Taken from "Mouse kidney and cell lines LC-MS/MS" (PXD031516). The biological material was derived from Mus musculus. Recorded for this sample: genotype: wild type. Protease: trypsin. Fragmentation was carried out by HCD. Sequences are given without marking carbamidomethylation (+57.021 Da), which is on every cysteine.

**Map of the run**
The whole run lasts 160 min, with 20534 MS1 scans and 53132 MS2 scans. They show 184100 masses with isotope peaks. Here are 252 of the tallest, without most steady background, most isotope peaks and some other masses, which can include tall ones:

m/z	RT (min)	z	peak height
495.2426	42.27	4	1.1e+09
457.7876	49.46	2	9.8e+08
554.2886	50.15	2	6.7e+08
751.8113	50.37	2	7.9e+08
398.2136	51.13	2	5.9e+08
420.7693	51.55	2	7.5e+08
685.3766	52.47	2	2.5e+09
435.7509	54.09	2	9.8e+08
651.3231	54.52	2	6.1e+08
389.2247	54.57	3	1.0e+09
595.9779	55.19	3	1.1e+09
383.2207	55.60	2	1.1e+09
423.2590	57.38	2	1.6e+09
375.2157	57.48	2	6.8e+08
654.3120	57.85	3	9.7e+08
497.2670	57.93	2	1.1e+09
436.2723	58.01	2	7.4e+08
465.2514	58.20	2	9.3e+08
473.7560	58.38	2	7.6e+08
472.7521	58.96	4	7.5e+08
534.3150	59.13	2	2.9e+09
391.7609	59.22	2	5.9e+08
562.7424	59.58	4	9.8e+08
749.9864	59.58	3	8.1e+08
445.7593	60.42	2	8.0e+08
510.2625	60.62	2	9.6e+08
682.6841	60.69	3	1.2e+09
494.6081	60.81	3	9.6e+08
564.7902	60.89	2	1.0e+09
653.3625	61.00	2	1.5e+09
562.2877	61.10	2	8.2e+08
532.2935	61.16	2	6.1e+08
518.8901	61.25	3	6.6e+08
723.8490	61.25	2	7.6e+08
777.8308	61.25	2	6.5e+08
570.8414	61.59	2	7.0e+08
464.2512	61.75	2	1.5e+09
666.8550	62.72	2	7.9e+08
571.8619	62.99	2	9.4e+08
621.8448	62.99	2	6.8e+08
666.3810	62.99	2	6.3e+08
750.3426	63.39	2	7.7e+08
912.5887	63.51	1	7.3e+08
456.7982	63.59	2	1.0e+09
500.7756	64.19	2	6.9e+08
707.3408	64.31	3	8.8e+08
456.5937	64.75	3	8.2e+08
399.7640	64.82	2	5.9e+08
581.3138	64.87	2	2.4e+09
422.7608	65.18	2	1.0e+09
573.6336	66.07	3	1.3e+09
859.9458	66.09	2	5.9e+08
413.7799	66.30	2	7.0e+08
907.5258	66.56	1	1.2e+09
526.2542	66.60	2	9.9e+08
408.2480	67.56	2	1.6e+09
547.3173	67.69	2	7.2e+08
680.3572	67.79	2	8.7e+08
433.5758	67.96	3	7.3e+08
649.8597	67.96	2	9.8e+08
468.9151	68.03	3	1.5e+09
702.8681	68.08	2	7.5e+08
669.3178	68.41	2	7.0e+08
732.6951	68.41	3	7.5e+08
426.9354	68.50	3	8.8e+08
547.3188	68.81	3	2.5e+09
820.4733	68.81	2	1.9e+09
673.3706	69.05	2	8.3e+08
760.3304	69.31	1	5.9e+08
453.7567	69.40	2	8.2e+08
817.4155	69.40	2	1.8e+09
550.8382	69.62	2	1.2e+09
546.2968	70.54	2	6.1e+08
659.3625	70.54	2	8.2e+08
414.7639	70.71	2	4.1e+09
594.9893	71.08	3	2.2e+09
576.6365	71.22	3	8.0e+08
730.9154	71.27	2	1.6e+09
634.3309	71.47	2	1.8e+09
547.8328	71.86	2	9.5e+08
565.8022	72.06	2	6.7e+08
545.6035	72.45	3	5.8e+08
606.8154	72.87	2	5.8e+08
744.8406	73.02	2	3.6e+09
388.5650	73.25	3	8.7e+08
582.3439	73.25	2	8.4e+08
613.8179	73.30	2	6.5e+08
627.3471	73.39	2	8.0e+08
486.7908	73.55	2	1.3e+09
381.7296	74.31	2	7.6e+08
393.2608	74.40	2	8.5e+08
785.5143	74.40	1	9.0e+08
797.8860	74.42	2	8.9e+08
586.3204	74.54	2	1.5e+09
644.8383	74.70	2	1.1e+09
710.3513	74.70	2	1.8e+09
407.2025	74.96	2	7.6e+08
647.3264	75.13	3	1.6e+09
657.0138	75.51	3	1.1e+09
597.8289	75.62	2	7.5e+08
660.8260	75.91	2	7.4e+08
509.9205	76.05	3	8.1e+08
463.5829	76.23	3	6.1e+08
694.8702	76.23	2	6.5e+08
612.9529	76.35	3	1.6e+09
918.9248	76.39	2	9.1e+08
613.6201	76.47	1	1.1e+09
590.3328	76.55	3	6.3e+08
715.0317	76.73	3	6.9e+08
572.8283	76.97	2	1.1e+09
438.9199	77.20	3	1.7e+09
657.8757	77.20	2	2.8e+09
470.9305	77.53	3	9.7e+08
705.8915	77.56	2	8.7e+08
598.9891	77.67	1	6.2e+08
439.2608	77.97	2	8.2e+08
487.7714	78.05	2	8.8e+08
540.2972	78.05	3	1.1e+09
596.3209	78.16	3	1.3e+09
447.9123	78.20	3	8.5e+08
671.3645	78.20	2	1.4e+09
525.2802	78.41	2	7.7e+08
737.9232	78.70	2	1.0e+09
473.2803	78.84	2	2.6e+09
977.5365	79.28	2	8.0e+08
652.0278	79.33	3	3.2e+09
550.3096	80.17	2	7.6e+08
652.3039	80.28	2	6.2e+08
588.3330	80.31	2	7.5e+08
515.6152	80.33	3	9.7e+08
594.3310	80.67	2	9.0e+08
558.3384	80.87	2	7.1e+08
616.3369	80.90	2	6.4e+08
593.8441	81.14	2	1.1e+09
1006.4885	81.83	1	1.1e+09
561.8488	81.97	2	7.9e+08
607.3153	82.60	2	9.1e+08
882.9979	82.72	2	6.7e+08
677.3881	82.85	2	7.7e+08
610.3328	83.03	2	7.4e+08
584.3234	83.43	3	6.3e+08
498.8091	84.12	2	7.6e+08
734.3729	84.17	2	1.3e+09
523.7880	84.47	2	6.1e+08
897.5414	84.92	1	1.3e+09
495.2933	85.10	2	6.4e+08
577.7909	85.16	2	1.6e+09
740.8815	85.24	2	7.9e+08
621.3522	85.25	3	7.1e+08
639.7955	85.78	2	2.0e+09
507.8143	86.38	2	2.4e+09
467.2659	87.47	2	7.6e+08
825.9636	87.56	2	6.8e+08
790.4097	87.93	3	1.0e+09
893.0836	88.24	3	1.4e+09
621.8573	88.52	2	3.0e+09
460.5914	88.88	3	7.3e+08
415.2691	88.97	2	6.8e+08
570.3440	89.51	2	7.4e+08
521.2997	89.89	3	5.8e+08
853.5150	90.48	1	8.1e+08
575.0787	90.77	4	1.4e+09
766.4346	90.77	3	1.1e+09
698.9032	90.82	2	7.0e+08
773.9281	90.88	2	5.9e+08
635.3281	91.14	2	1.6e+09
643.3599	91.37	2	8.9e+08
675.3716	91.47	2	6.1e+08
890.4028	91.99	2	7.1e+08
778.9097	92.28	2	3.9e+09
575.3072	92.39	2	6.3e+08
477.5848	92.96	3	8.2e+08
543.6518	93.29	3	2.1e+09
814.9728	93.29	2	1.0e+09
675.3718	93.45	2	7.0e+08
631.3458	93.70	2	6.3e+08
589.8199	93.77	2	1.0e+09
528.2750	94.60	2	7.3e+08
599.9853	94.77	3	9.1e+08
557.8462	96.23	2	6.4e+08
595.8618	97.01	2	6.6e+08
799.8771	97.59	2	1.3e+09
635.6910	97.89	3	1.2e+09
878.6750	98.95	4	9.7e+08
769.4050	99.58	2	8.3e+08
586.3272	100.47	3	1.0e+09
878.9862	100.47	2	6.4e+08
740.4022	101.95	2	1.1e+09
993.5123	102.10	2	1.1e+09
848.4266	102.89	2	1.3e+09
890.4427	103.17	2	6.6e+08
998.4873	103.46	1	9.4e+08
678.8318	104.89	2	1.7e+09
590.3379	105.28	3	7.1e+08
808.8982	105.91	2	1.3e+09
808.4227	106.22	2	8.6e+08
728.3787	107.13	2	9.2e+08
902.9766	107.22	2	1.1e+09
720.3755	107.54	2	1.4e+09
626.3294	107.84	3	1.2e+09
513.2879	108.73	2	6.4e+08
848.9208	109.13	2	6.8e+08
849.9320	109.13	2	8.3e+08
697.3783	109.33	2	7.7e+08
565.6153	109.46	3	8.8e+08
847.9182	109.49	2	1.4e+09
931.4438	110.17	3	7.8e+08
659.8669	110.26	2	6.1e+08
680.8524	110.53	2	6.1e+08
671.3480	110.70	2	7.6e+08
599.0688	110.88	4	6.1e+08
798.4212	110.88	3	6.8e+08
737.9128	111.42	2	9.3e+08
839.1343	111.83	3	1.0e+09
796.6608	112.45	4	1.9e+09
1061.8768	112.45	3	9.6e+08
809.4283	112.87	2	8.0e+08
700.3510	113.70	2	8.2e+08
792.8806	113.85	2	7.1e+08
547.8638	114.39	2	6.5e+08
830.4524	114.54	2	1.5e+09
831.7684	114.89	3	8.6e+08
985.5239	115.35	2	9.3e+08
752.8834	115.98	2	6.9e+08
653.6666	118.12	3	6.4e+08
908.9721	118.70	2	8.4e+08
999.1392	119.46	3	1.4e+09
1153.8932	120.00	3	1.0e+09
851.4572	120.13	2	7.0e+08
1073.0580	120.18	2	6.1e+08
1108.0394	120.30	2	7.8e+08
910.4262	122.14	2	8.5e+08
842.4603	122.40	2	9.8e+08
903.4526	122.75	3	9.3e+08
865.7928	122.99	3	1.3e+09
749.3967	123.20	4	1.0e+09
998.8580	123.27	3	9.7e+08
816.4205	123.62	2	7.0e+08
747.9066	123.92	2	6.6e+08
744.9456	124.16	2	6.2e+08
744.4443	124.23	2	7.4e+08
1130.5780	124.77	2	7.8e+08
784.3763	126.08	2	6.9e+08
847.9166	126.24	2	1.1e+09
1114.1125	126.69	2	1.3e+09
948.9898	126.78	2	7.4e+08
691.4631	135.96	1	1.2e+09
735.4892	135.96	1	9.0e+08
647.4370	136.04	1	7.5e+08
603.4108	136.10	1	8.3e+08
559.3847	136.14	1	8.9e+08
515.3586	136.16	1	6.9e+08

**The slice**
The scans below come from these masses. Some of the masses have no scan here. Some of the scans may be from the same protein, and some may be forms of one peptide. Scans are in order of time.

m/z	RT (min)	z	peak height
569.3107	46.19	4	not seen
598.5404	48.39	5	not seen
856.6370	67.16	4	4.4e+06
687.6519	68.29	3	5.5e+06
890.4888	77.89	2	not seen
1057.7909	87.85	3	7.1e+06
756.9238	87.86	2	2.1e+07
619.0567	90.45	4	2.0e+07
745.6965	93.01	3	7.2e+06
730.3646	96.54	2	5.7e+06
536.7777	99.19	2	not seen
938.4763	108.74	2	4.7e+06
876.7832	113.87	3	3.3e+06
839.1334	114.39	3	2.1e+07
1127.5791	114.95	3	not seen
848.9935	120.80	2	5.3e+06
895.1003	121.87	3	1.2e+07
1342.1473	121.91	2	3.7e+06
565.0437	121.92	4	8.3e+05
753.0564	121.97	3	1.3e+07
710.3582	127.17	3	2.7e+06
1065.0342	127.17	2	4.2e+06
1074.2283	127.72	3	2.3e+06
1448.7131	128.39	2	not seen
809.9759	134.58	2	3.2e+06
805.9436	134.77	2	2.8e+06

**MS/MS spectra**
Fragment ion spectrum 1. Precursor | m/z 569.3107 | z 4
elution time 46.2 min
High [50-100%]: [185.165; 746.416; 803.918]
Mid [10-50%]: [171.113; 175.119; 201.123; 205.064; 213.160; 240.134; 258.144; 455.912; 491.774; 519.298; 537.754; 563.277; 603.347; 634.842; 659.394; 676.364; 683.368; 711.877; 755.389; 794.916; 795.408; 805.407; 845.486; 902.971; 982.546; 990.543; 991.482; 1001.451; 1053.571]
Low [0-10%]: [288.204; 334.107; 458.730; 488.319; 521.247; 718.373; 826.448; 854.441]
Proposed peptides:
  IVEKPTPSGPSGAAHVSGSQIVR	99%
Annotation:
m/z 175.119: y1
m/z 185.165: a2
m/z 213.160: b2
m/z 240.134: int(EK-H2O)
m/z 258.144: int(EK)
m/z 455.912: y14(3+)
m/z 491.774: y9(2+)
m/z 521.247: int(PSGAAH)
m/z 634.842: y13(2+)
m/z 659.394: y6
m/z 683.368: y14(2+)
m/z 711.877: y15(2+)
m/z 746.416: y7
m/z 755.389: y16(2+)
m/z 794.916: y17-H2O(2+)
m/z 795.408: y17-NH3(2+)
m/z 803.918: y17(2+)
m/z 845.486: y8
m/z 854.441: y18(2+)
m/z 902.971: y19(2+)
m/z 982.546: y9
m/z 1053.571: y10

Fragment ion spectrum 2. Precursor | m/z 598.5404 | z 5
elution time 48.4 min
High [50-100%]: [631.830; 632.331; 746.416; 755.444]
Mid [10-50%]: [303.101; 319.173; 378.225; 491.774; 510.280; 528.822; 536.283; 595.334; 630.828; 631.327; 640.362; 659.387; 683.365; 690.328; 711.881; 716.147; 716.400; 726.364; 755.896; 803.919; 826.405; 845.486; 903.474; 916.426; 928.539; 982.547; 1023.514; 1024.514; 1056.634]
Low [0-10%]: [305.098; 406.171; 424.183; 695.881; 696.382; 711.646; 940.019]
Relative to scan 1, the neutral mass is about 714.45 Da heavier. Shared peaks include that scan's y6, y7, y8, y9, y9(2+), y14(2+), y15(2+) and y17(2+).
Proposed peptides:
  KPVRPHIVEKPTPSGPSGAAHVSGSQIVR	90%
Annotation:
m/z 491.774: y9(2+)
m/z 528.822: b9(2+)
m/z 536.283: y17(3+)
m/z 659.387: y6
m/z 683.365: y14(2+)
m/z 711.881: y15(2+)
m/z 746.416: y7
m/z 803.919: y17(2+)
m/z 845.486: y8
m/z 982.547: y9
m/z 1056.634: b9

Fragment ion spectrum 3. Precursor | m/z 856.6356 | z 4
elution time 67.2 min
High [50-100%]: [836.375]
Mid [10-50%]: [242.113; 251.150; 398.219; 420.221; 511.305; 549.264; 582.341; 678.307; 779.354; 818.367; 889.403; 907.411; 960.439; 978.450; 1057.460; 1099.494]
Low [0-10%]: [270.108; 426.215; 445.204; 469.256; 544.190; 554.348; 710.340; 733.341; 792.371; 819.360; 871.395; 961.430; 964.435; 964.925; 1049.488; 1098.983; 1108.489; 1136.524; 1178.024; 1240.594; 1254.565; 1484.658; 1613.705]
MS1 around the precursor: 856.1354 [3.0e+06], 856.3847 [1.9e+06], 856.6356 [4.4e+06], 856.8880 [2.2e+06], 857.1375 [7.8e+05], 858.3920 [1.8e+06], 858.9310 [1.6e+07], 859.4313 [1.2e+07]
Proposed peptides:
  LHFLAPSEDDETEEKGEGETASAAAGTEEGTSR with an M+2 precursor	99%
Annotation:
m/z 251.150: b2
m/z 398.219: b3
m/z 420.221: y4
m/z 445.204: y9-H2O(2+)
m/z 469.256: int(HFLA)
m/z 511.305: b4
m/z 544.190: int(PSEDD)
m/z 549.264: y5
m/z 554.348: a5
m/z 582.341: b5
m/z 678.307: y6
m/z 779.354: y7
m/z 818.367: y8-H2O
m/z 836.375: y8
m/z 871.395: b15(2+)
m/z 889.403: y9-H2O
m/z 907.411: y9
m/z 960.439: y10-H2O
m/z 961.430: y10-NH3
m/z 964.435: b17(2+)
m/z 978.450: y10
m/z 1049.488: y11
m/z 1057.460: b19(2+)
m/z 1098.983: b20-H2O(2+)
m/z 1099.494: b20-H2O(2+) isotope
m/z 1136.524: y12
m/z 1178.024: b22-H2O(2+)
m/z 1254.565: b11
m/z 1484.658: b13
m/z 1613.705: b14

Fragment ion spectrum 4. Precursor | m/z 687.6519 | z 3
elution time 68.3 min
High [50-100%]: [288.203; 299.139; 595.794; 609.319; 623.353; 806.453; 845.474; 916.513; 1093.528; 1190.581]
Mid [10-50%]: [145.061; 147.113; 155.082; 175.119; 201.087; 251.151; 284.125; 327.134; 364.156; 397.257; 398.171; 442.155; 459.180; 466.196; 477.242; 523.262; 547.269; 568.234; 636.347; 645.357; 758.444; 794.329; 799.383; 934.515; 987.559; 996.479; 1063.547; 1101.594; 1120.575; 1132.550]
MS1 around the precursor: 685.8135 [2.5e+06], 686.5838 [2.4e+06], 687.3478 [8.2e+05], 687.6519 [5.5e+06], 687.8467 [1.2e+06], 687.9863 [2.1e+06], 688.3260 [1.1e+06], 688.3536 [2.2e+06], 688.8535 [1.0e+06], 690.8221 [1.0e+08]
Proposed peptides:
  YYAELCAPPGNSDPEHLK	90%
Annotation:
m/z 147.113: y1
m/z 299.139: a2
m/z 327.134: b2
m/z 397.257: y3
m/z 398.171: b3
m/z 547.269: y10(2+)
m/z 568.234: int(PPGNSD)
m/z 595.794: y11(2+)
m/z 623.353: y5
m/z 996.479: y9
m/z 1093.528: y10
m/z 1190.581: y11
Probable second peptide in the scan: TGPGEQGLLNAYR (2+, m/z 688.35): y1 175.119, y4 523.262, y5 636.347, y7 806.453, y8 934.515, y10 1120.575

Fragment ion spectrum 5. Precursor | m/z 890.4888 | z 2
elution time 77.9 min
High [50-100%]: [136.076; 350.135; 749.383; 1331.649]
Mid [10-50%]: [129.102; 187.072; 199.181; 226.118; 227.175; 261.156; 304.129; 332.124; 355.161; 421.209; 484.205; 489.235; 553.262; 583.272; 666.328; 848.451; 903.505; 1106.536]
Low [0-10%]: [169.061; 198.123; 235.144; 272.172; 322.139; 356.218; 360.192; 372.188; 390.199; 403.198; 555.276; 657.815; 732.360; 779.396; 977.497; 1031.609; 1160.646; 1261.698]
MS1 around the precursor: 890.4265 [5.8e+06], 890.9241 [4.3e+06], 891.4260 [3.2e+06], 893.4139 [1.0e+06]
Proposed peptides:
  LLEYTEKPLYQNLR	90%
Annotation:
m/z 136.076: Y immonium
m/z 199.181: a2
m/z 227.175: b2
m/z 356.218: b3
m/z 749.383: b6
m/z 903.505: y7
m/z 1031.609: y8
m/z 1160.646: y9
m/z 1261.698: y10

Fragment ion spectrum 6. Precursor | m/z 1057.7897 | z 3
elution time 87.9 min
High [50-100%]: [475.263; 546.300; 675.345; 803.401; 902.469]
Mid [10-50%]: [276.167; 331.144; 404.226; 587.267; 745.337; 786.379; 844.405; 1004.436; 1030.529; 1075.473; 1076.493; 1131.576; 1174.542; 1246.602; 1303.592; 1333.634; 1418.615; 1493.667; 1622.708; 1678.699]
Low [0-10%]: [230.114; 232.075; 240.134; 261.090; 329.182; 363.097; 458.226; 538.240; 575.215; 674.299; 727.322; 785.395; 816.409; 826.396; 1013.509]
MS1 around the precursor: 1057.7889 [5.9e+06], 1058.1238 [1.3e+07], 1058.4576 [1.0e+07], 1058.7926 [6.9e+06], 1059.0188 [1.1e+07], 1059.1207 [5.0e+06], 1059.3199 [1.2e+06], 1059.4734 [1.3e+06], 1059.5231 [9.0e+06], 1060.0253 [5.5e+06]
Proposed peptides:
  KEAEESAVCAVEDMECSDTQVQEAAQTR	99%
Annotation:
m/z 230.114: int(TQ)
m/z 232.075: int(CA)
m/z 240.134: b2-H2O
m/z 261.090: int(ME)
m/z 276.167: y2
m/z 329.182: b3
m/z 331.144: int(AVC)
m/z 363.097: int(CSD)
m/z 404.226: y3
m/z 458.226: b4
m/z 475.263: y4
m/z 538.240: b10(2+)
m/z 546.300: y5
m/z 587.267: b5
m/z 674.299: b6
m/z 675.345: y6
m/z 727.322: b7-H2O
m/z 745.337: b7
m/z 785.395: y7-H2O
m/z 786.379: y7-NH3
m/z 803.401: y7
m/z 816.409: a8
m/z 826.396: b8-H2O
m/z 844.405: b8
m/z 902.469: y8
m/z 1004.436: b9
m/z 1013.509: y9-NH3
m/z 1030.529: y9
m/z 1075.473: b10
m/z 1131.576: y10
m/z 1174.542: b11
m/z 1246.602: y11
m/z 1303.592: b12
m/z 1333.634: y12
m/z 1418.615: b13
m/z 1493.667: y13
m/z 1622.708: y14
m/z 1678.699: b15

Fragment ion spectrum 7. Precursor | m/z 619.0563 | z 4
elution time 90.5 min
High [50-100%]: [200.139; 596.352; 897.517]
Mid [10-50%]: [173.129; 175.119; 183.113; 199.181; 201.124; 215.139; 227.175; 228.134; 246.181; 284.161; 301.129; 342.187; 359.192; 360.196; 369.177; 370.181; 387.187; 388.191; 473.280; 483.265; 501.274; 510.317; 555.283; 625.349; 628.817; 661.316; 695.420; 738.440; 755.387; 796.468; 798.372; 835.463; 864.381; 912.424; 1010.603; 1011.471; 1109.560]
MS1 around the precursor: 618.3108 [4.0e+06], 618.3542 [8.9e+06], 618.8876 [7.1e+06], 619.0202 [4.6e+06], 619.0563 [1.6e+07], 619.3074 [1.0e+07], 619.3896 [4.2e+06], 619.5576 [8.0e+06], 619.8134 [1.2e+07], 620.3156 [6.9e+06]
Proposed peptides: not identified

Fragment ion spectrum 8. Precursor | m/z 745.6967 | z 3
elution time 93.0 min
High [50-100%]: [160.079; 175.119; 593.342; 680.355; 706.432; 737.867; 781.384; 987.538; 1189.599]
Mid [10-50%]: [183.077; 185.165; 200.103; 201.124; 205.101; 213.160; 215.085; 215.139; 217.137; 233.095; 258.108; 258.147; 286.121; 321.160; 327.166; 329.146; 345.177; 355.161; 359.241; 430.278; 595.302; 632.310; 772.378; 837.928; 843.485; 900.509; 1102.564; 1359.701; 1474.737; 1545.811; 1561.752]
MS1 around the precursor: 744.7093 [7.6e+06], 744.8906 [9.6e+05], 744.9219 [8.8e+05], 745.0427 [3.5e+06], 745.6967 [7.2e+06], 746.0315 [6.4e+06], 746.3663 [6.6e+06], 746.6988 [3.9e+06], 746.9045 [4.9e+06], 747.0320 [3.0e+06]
Proposed peptides:
  MTAQELSN(deam)GISDSGHLYAALR	99%
Annotation:
m/z 175.119: y1
m/z 200.103: int(AQ)
m/z 201.124: int(LS)
m/z 205.101: a2
m/z 215.085: b2-H2O
m/z 233.095: b2
m/z 258.108: int(QE)
m/z 258.147: int(GIS)
m/z 286.121: b3-H2O
m/z 329.146: int(AQE)
m/z 359.241: y3
m/z 430.278: y4
m/z 593.342: y5
m/z 595.302: y11(2+)
m/z 680.355: y13(2+)
m/z 706.432: y6
m/z 737.867: y14(2+)
m/z 772.378: y15-H2O(2+)
m/z 781.384: y15(2+)
m/z 837.928: y16(2+)
m/z 843.485: y7
m/z 900.509: y8
m/z 987.538: y9
m/z 1102.564: y10
m/z 1189.599: y11
m/z 1359.701: y13
m/z 1474.737: y14
m/z 1561.752: y15

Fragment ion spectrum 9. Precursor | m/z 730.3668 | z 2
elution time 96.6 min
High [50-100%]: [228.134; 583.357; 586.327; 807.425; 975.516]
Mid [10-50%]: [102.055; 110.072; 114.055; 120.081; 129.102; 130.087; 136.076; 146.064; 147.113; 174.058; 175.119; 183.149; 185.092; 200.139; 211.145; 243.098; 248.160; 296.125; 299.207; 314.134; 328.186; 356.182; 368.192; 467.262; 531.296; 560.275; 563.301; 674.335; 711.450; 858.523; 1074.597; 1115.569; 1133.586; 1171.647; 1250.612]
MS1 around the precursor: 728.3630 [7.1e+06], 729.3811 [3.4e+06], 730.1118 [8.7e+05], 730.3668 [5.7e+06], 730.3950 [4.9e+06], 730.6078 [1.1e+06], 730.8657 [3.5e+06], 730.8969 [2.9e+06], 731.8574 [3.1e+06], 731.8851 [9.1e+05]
Proposed peptides:
  (ac)-MDPSEFKPTPLR	99%
Annotation:
m/z 102.055: E immonium
m/z 120.081: F immonium
m/z 146.064: a1
m/z 174.058: b1
m/z 175.119: y1
m/z 296.125: int(PSE-H2O)
m/z 314.134: int(PSE)
m/z 583.357: y5
m/z 586.327: y10(2+)
m/z 711.450: y6
m/z 858.523: y7
m/z 1074.597: y9
m/z 1171.647: y10
Probable second peptide in the scan: GGLVGTPAPFSIDTK (2+, m/z 730.39): y1 147.113, b3 228.134, y2 248.160, y5 563.301, y7 807.425, y9 975.516, y11 1133.586

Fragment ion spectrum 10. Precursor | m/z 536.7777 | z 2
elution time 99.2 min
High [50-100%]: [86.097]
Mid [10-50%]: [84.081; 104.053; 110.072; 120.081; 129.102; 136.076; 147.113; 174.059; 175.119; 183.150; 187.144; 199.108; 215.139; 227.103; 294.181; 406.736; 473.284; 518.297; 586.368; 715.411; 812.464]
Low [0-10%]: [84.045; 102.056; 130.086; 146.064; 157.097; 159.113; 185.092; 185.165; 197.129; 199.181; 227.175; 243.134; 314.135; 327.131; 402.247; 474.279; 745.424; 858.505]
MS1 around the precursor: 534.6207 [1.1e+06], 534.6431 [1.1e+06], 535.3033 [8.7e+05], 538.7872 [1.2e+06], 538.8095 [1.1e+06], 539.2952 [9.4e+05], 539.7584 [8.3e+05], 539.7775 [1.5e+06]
Proposed peptides:
  (ac)-MSPEIALNR	99%
Annotation:
m/z 84.045: E-H2O immonium
m/z 86.097: L/I immonium
m/z 102.056: E immonium
m/z 104.053: M immonium
m/z 146.064: a1
m/z 157.097: int(SP-CO)
m/z 174.059: b1
m/z 175.119: y1
m/z 185.092: int(SP)
m/z 199.108: int(PE-CO)
m/z 215.139: int(EI-CO)
m/z 227.103: int(PE)
m/z 243.134: int(EI)
m/z 314.135: int(SPE)
m/z 402.247: y3
m/z 406.736: y7(2+)
m/z 473.284: y4
m/z 586.368: y5
m/z 715.411: y6
m/z 812.464: y7

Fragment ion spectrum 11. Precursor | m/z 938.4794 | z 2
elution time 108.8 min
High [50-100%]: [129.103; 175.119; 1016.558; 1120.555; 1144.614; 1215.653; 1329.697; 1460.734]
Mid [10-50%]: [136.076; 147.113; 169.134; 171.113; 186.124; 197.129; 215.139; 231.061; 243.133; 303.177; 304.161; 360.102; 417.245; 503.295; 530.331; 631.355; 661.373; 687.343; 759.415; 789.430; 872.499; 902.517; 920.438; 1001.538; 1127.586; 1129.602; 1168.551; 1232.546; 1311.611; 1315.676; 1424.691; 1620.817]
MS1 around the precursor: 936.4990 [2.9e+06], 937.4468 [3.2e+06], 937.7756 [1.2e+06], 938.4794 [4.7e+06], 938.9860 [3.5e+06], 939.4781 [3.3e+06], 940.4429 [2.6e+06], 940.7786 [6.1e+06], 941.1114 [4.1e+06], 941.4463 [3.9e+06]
Proposed peptides:
  LGSSAMNAQNIQMLLER	99%
Annotation:
m/z 171.113: b2
m/z 175.119: y1
m/z 215.139: int(LE-CO)
m/z 243.133: int(LE)
m/z 304.161: y2
m/z 417.245: y3
m/z 530.331: y4
m/z 661.373: y5
m/z 789.430: y6
m/z 902.517: y7
m/z 1016.558: y8
m/z 1127.586: y9-NH3
m/z 1144.614: y9
m/z 1215.653: y10
m/z 1329.697: y11
m/z 1460.734: y12

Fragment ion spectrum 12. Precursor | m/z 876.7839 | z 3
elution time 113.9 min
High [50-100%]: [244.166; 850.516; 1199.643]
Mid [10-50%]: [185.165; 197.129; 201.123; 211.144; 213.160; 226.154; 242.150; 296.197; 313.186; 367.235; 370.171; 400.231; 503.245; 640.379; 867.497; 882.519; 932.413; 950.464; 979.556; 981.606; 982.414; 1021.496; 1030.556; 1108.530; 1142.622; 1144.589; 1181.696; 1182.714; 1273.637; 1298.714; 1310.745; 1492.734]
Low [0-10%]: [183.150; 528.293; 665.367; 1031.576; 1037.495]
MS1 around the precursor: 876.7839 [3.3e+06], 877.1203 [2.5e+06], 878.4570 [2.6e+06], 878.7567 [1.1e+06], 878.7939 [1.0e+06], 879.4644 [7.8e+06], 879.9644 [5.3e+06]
Proposed peptides:
  VPGSQLTVGYMEEHGFTEPILVPK	60%
Annotation:
m/z 197.129: b2
m/z 226.154: a3
m/z 244.166: y2
m/z 370.171: int(PGSQ)
m/z 665.367: b7-H2O
m/z 1144.589: y20(2+)
Probable second peptide in the scan: VLIQVGYEPLPPTIGR (2+, m/z 876.51): b2 213.160, y6 640.379, y8 850.516, y9 979.556, y10 1142.622, y11 1199.643, y12 1298.714

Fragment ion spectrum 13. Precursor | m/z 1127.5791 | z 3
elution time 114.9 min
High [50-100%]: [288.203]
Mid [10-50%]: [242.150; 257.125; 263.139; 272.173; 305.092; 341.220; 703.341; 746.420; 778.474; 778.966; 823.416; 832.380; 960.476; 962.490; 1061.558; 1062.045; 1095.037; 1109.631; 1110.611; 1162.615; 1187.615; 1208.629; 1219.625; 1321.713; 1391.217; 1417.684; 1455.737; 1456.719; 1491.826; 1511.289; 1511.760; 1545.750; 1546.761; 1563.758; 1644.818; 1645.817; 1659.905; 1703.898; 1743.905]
Proposed peptides:
  VLQQETEIDSIHQ(deam)LVVGATENIKEGNEDIR with an M+2 precursor	75%
  VLQQETEIDSIHQLVVGATENIKEGNEDIR with an M+3 precursor	10%
Either deamidation, or the instrument picked a heavier isotope.
Annotation (first sequence):
m/z 288.203: y2
m/z 341.220: b3
m/z 703.341: y6
m/z 832.380: y7
m/z 960.476: y8
m/z 1062.045: y19(2+)
m/z 1187.615: y10
m/z 1219.625: y22(2+)
m/z 1391.217: y25(2+)
m/z 1417.684: y12
m/z 1455.737: y26(2+)
m/z 1545.750: y14
m/z 1546.761: y14 isotope
m/z 1644.818: y15
m/z 1645.817: y15 isotope
m/z 1743.905: y16

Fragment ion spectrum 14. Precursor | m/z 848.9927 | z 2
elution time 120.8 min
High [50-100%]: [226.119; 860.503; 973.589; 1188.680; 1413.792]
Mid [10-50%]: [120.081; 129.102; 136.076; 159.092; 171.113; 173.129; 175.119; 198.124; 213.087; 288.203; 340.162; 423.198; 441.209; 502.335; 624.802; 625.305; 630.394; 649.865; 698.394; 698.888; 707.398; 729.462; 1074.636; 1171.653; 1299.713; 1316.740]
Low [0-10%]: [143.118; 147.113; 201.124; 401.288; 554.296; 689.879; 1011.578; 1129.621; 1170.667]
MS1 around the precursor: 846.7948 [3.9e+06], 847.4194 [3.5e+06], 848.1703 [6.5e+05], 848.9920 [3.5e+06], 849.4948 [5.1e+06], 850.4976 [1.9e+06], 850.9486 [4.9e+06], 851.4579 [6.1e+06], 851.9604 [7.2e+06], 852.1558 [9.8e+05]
Proposed peptides:
  LGIPQNTLMVQTLLR	99%
Annotation:
m/z 143.118: a2
m/z 171.113: b2
m/z 175.119: y1
m/z 198.124: int(PQ-CO)
m/z 226.119: int(PQ)
m/z 288.203: y2
m/z 340.162: int(PQN)
m/z 401.288: y3
m/z 441.209: int(PQNT)
m/z 502.335: y4
m/z 554.296: int(PQNTL)
m/z 630.394: y5
m/z 649.865: y11-H2O(2+)
m/z 698.394: y12-H2O(2+)
m/z 698.888: y12-NH3(2+)
m/z 707.398: y12(2+)
m/z 729.462: y6
m/z 860.503: y7
m/z 973.589: y8
m/z 1074.636: y9
m/z 1170.667: y10-H2O
m/z 1171.653: y10-NH3
m/z 1188.680: y10
m/z 1299.713: y11-NH3
m/z 1316.740: y11
m/z 1413.792: y12

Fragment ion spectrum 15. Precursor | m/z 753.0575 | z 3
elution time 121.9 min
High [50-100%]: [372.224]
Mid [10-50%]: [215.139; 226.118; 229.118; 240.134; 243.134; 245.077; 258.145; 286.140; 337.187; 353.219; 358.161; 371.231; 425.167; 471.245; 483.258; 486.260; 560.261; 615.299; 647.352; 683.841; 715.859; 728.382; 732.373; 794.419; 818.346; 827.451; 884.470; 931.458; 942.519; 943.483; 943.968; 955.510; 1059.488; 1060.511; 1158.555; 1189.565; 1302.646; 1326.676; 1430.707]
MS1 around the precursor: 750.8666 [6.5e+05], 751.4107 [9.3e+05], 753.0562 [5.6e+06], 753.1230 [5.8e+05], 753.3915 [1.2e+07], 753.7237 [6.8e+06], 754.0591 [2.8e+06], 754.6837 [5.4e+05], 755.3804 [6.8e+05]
Proposed peptides:
  KELDELVGAIEEHFFQPQK	99%
Annotation:
m/z 215.139: int(EL-CO)
m/z 226.118: int(QP)
m/z 229.118: int(LD)
m/z 240.134: b2-H2O
m/z 243.134: int(EL)
m/z 245.077: int(DE)
m/z 258.145: b2
m/z 353.219: b3-H2O
m/z 358.161: int(ELD)
m/z 371.231: b3
m/z 372.224: y3
m/z 471.245: int(LDEL)
m/z 483.258: y4-NH3
m/z 486.260: b4
m/z 560.261: int(HFFQ)
m/z 615.299: b5
m/z 647.352: y5
m/z 715.859: y12(2+)
m/z 728.382: b6
m/z 732.373: b13(2+)
m/z 794.419: y6
m/z 827.451: b7
m/z 884.470: b8
m/z 943.968: y16(2+)
m/z 955.510: b9
m/z 1189.565: y9
m/z 1302.646: y10
m/z 1326.676: b12
m/z 1430.707: y12

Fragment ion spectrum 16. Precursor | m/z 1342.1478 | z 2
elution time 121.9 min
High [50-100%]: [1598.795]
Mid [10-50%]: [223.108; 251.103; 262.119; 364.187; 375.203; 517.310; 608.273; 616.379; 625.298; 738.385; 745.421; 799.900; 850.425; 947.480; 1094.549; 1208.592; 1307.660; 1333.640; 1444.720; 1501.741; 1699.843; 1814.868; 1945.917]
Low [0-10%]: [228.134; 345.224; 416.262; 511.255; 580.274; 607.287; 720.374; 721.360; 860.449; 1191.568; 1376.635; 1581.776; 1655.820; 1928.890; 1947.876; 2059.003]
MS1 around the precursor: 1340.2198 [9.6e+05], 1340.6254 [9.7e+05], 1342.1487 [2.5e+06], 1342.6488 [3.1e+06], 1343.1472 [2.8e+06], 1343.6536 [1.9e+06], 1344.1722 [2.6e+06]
Proposed peptides:
  SYLFNIMDTPGHVNFSDEVTAGLR	99%
Annotation:
m/z 223.108: a2
m/z 228.134: int(NI)
m/z 251.103: b2
m/z 262.119: int(FN)
m/z 345.224: y3
m/z 364.187: b3
m/z 375.203: int(LFN)
m/z 416.262: y4
m/z 511.255: b4
m/z 517.310: y5
m/z 607.287: b5-H2O
m/z 608.273: b5-NH3
m/z 616.379: y6
m/z 625.298: b5
m/z 720.374: b6-H2O
m/z 721.360: b6-NH3
m/z 738.385: b6
m/z 745.421: y7
m/z 799.900: y15(2+)
m/z 850.425: y16(2+)
m/z 860.449: y8
m/z 947.480: y9
m/z 1094.549: y10
m/z 1191.568: y11-NH3
m/z 1208.592: y11
m/z 1307.660: y12
m/z 1333.640: prec-NH3(2+)
m/z 1376.635: b12
m/z 1444.720: y13
m/z 1501.741: y14
m/z 1581.776: y15-NH3
m/z 1598.795: y15
m/z 1699.843: y16
m/z 1814.868: y17
m/z 1928.890: y18-NH3
m/z 1945.917: y18
m/z 2059.003: y19

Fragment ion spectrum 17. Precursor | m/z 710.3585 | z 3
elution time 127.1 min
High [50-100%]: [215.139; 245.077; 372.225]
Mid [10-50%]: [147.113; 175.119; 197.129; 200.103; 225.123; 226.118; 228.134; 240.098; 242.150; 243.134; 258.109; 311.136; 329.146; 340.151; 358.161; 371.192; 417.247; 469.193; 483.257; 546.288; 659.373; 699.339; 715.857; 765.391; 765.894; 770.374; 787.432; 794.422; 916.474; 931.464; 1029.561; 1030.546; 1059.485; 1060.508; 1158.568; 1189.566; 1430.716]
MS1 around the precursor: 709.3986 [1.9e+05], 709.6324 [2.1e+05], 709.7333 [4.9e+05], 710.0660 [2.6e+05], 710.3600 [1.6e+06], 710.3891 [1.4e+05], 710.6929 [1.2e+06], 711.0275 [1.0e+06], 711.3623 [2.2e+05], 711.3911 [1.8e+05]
Compared with scan 15, this peptide measures about 128.10 Da lighter. Recurring here: that scan's y3, y6, y9, y12 and y12(2+). Moved by the same mass: that scan's b3 to 243.134 (b2 here), b4 to 358.161 (b3 here).
Proposed peptides:
  ELDELVGAIEEHFFQPQK	99%
Annotation:
m/z 147.113: y1
m/z 215.139: a2
m/z 225.123: b2-H2O
m/z 226.118: int(QP)
m/z 228.134: int(VGA)
m/z 242.150: int(GAI)
m/z 243.134: b2
m/z 245.077: int(DE)
m/z 340.151: b3-H2O
m/z 358.161: b3
m/z 371.192: int(GAIE)
m/z 372.225: y3
m/z 469.193: b4-H2O
m/z 483.257: y4-NH3
m/z 715.857: y12(2+)
m/z 765.391: y13(2+)
m/z 765.894: y13(2+) isotope
m/z 794.422: y6
m/z 1189.566: y9
m/z 1430.716: y12

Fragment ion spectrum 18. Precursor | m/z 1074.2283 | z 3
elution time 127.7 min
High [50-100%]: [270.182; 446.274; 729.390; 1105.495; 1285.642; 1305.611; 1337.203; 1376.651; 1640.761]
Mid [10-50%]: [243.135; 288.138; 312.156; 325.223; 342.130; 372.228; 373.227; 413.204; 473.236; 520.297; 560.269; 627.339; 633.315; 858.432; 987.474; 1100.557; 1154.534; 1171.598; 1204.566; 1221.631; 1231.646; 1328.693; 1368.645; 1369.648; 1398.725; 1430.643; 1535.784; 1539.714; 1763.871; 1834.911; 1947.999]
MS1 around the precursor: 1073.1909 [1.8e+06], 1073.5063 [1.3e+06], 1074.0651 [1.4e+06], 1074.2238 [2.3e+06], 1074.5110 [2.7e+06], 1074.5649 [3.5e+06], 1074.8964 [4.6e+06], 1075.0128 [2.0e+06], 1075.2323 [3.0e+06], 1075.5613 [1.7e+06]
Proposed peptides:
  LGVMFPSLDTLVLANNHLNAIEEPADSLAR	90%
Annotation:
m/z 243.135: int(IE)
m/z 270.182: b3
m/z 288.138: int(GVM)
m/z 413.204: int(PSLD)
m/z 446.274: y4
m/z 627.339: b6-H2O
m/z 729.390: y7
m/z 858.432: y8
m/z 987.474: y9
m/z 1100.557: y10
m/z 1171.598: y11
m/z 1285.642: y12
m/z 1328.693: y25-NH3(2+)
m/z 1337.203: y25(2+)
m/z 1398.725: y13
m/z 1535.784: y14
m/z 1763.871: y16
m/z 1834.911: y17
m/z 1947.999: y18

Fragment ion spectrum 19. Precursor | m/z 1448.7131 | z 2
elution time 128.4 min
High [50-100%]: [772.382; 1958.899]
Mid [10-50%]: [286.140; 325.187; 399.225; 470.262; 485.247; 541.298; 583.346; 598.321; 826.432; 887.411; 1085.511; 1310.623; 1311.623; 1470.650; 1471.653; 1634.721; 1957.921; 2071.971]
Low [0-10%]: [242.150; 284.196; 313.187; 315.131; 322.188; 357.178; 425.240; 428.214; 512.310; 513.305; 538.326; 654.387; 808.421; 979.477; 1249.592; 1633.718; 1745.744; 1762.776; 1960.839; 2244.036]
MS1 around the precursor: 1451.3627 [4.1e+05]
Proposed peptides:
  LDIGLAAGDIPVQYCPQPTN(deam)GMVYFR	98%
Annotation:
m/z 242.150: int(GLA)
m/z 284.196: int(IGL)
m/z 286.140: int(DIG)
m/z 313.187: int(GLAA)
m/z 315.131: int(AAGD)
m/z 322.188: y2
m/z 325.187: int(PVQ)
m/z 357.178: int(AGDI)
m/z 399.225: b4
m/z 425.240: int(DIPV)
m/z 485.247: y3
m/z 512.310: b5
m/z 583.346: b6
m/z 654.387: b7
m/z 772.382: y6
m/z 808.421: b9-H2O
m/z 826.432: b9
m/z 887.411: y7
m/z 1085.511: y9
m/z 1249.592: y22(2+)
m/z 1310.623: y11
m/z 1311.623: y11 isotope
m/z 1470.650: y12
m/z 1471.653: y12 isotope
m/z 1633.718: y13
m/z 1634.721: y13 isotope

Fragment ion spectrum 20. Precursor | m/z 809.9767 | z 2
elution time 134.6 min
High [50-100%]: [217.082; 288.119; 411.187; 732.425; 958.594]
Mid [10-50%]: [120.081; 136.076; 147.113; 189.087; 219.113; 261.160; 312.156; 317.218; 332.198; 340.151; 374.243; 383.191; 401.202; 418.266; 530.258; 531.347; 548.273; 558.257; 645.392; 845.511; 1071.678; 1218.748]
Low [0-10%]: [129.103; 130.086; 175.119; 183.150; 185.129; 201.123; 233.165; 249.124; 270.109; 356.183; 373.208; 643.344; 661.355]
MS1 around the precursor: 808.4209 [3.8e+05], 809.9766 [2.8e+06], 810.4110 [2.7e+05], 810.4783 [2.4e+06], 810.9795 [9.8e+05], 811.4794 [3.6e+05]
Proposed peptides:
  SEALFLLLSNLTGLK	99%
Annotation:
m/z 120.081: F immonium
m/z 129.103: y1-H2O
m/z 130.086: y1-NH3
m/z 147.113: y1
m/z 185.129: int(AL)
m/z 189.087: a2
m/z 201.123: int(LS)
m/z 217.082: b2
m/z 233.165: int(LF-CO)
m/z 261.160: int(LF)
m/z 270.109: b3-H2O
m/z 288.119: b3
m/z 317.218: y3
m/z 332.198: int(ALF)
m/z 373.208: a4
m/z 374.243: int(LFL)
m/z 383.191: b4-H2O
m/z 401.202: b4
m/z 418.266: y4
m/z 530.258: b5-H2O
m/z 531.347: y5
m/z 548.273: b5
m/z 643.344: b6-H2O
m/z 645.392: y6
m/z 661.355: b6
m/z 732.425: y7
m/z 845.511: y8
m/z 958.594: y9
m/z 1071.678: y10
m/z 1218.748: y11

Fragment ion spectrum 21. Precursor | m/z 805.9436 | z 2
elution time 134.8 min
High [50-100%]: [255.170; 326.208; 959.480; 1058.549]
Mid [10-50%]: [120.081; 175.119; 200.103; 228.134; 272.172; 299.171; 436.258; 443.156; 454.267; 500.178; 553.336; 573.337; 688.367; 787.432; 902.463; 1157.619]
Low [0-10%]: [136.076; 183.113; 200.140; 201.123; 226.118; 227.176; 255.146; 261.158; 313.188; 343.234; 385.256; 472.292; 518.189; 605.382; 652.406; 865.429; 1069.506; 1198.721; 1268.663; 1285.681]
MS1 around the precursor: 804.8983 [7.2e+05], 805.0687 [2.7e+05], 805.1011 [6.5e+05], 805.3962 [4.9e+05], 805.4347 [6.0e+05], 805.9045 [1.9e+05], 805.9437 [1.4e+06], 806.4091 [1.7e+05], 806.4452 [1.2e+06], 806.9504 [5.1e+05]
Proposed peptides:
  (fo)-ILAQVVGDVDTSLPR	90%
Annotation:
m/z 175.119: y1
m/z 183.113: int(SL-H2O)
m/z 200.103: int(AQ)
m/z 200.140: int(QV-CO)
m/z 201.123: int(SL)
m/z 227.176: a2
m/z 228.134: int(QV)
m/z 255.146: y2-NH3
m/z 255.170: b2
m/z 272.172: y2
m/z 299.171: int(AQV)
m/z 313.188: int(LAQ)
m/z 326.208: b3
m/z 385.256: y3
m/z 436.258: b4-H2O
m/z 454.267: b4
m/z 472.292: y4
m/z 553.336: b5
m/z 573.337: y5
m/z 652.406: b6
m/z 688.367: y6
m/z 787.432: y7
m/z 902.463: y8
m/z 959.480: y9
m/z 1058.549: y10
m/z 1157.619: y11
m/z 1268.663: y12-NH3
m/z 1285.681: y12

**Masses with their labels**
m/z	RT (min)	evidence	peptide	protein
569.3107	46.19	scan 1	IVEKPTPSGPSGAAHVSGSQIVR	Pitrm1
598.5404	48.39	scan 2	KPVRPHIVEKPTPSGPSGAAHVSGSQIVR	Pitrm1
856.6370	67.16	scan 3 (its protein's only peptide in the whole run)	LHFLAPSEDDETEEKGEGETASAAAGTEEGTSR with an M+2 precursor	Ogfod1 (rests on one peptide)
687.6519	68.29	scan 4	YYAELCAPPGNSDPEHLK	Pgm2
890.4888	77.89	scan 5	LLEYTEKPLYQNLR	Vrk1
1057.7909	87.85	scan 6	KEAEESAVCAVEDMECSDTQVQEAAQTR	Vrk1
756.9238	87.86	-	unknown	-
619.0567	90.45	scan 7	unknown	-
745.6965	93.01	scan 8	MTAQELSN(deam)GISDSGHLYAALR	Pitrm1
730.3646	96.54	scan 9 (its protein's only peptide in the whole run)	(ac)-MDPSEFKPTPLR	Swi5 (rests on one peptide)
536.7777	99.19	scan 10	(ac)-MSPEIALNR	Babam2
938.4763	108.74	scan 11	LGSSAMNAQNIQMLLER	Ubr1
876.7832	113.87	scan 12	VPGSQLTVGYMEEHGFTEPILVPK (uncertain)	Phf2, if the peptide is right
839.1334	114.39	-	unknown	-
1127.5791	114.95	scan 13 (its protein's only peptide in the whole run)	VLQQETEIDSIHQ(deam)LVVGATENIKEGNEDIR with an M+2 precursor (uncertain)	Stx18 (rests on one peptide)
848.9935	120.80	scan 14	LGIPQNTLMVQTLLR	Fastkd2
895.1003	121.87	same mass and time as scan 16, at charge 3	SYLFNIMDTPGHVNFSDEVTAGLR	Eftud2
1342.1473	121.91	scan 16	SYLFNIMDTPGHVNFSDEVTAGLR	Eftud2
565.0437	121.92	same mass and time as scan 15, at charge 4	KELDELVGAIEEHFFQPQK	Pgm2
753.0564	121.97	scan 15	KELDELVGAIEEHFFQPQK	Pgm2
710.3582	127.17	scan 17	ELDELVGAIEEHFFQPQK	Pgm2
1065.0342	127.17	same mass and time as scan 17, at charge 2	ELDELVGAIEEHFFQPQK	Pgm2
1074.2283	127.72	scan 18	LGVMFPSLDTLVLANNHLNAIEEPADSLAR	Tbcel
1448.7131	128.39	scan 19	LDIGLAAGDIPVQYCPQPTN(deam)GMVYFR	Pitrm1
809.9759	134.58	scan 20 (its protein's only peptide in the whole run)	SEALFLLLSNLTGLK	Ogfod1 (rests on one peptide)
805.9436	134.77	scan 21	(fo)-ILAQVVGDVDTSLPR	Eftud2

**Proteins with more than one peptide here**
- Scans 1, 2, 8 and 19: 4 peptides of Presequence protease, mitochondrial (Pitrm1, Q8K411). These scans cover residues 574-599, 705-725 and 811-839 of its 1036 residues.
- Scans 3 and 20: 2 peptides of Prolyl 3-hydroxylase OGFOD1 (Ogfod1, Q3U0K8). These scans cover residues 350-397 of its 545 residues.
- Scans 4, 15 and 17: 3 peptides of Phosphopentomutase (Pgm2, Q7TSV4). These scans cover residues 576-612 of its 620 residues.
- Scans 5 and 6: 2 peptides of Serine/threonine-protein kinase VRK1 (Vrk1, Q80X41). These scans cover residues 308-321 and 360-387 of its 440 residues.
- Scans 16 and 21: 2 peptides of 116 kDa U5 small nuclear ribonucleoprotein component (Eftud2, O08810). These scans cover residues 196-219 and 379-393 of its 971 residues.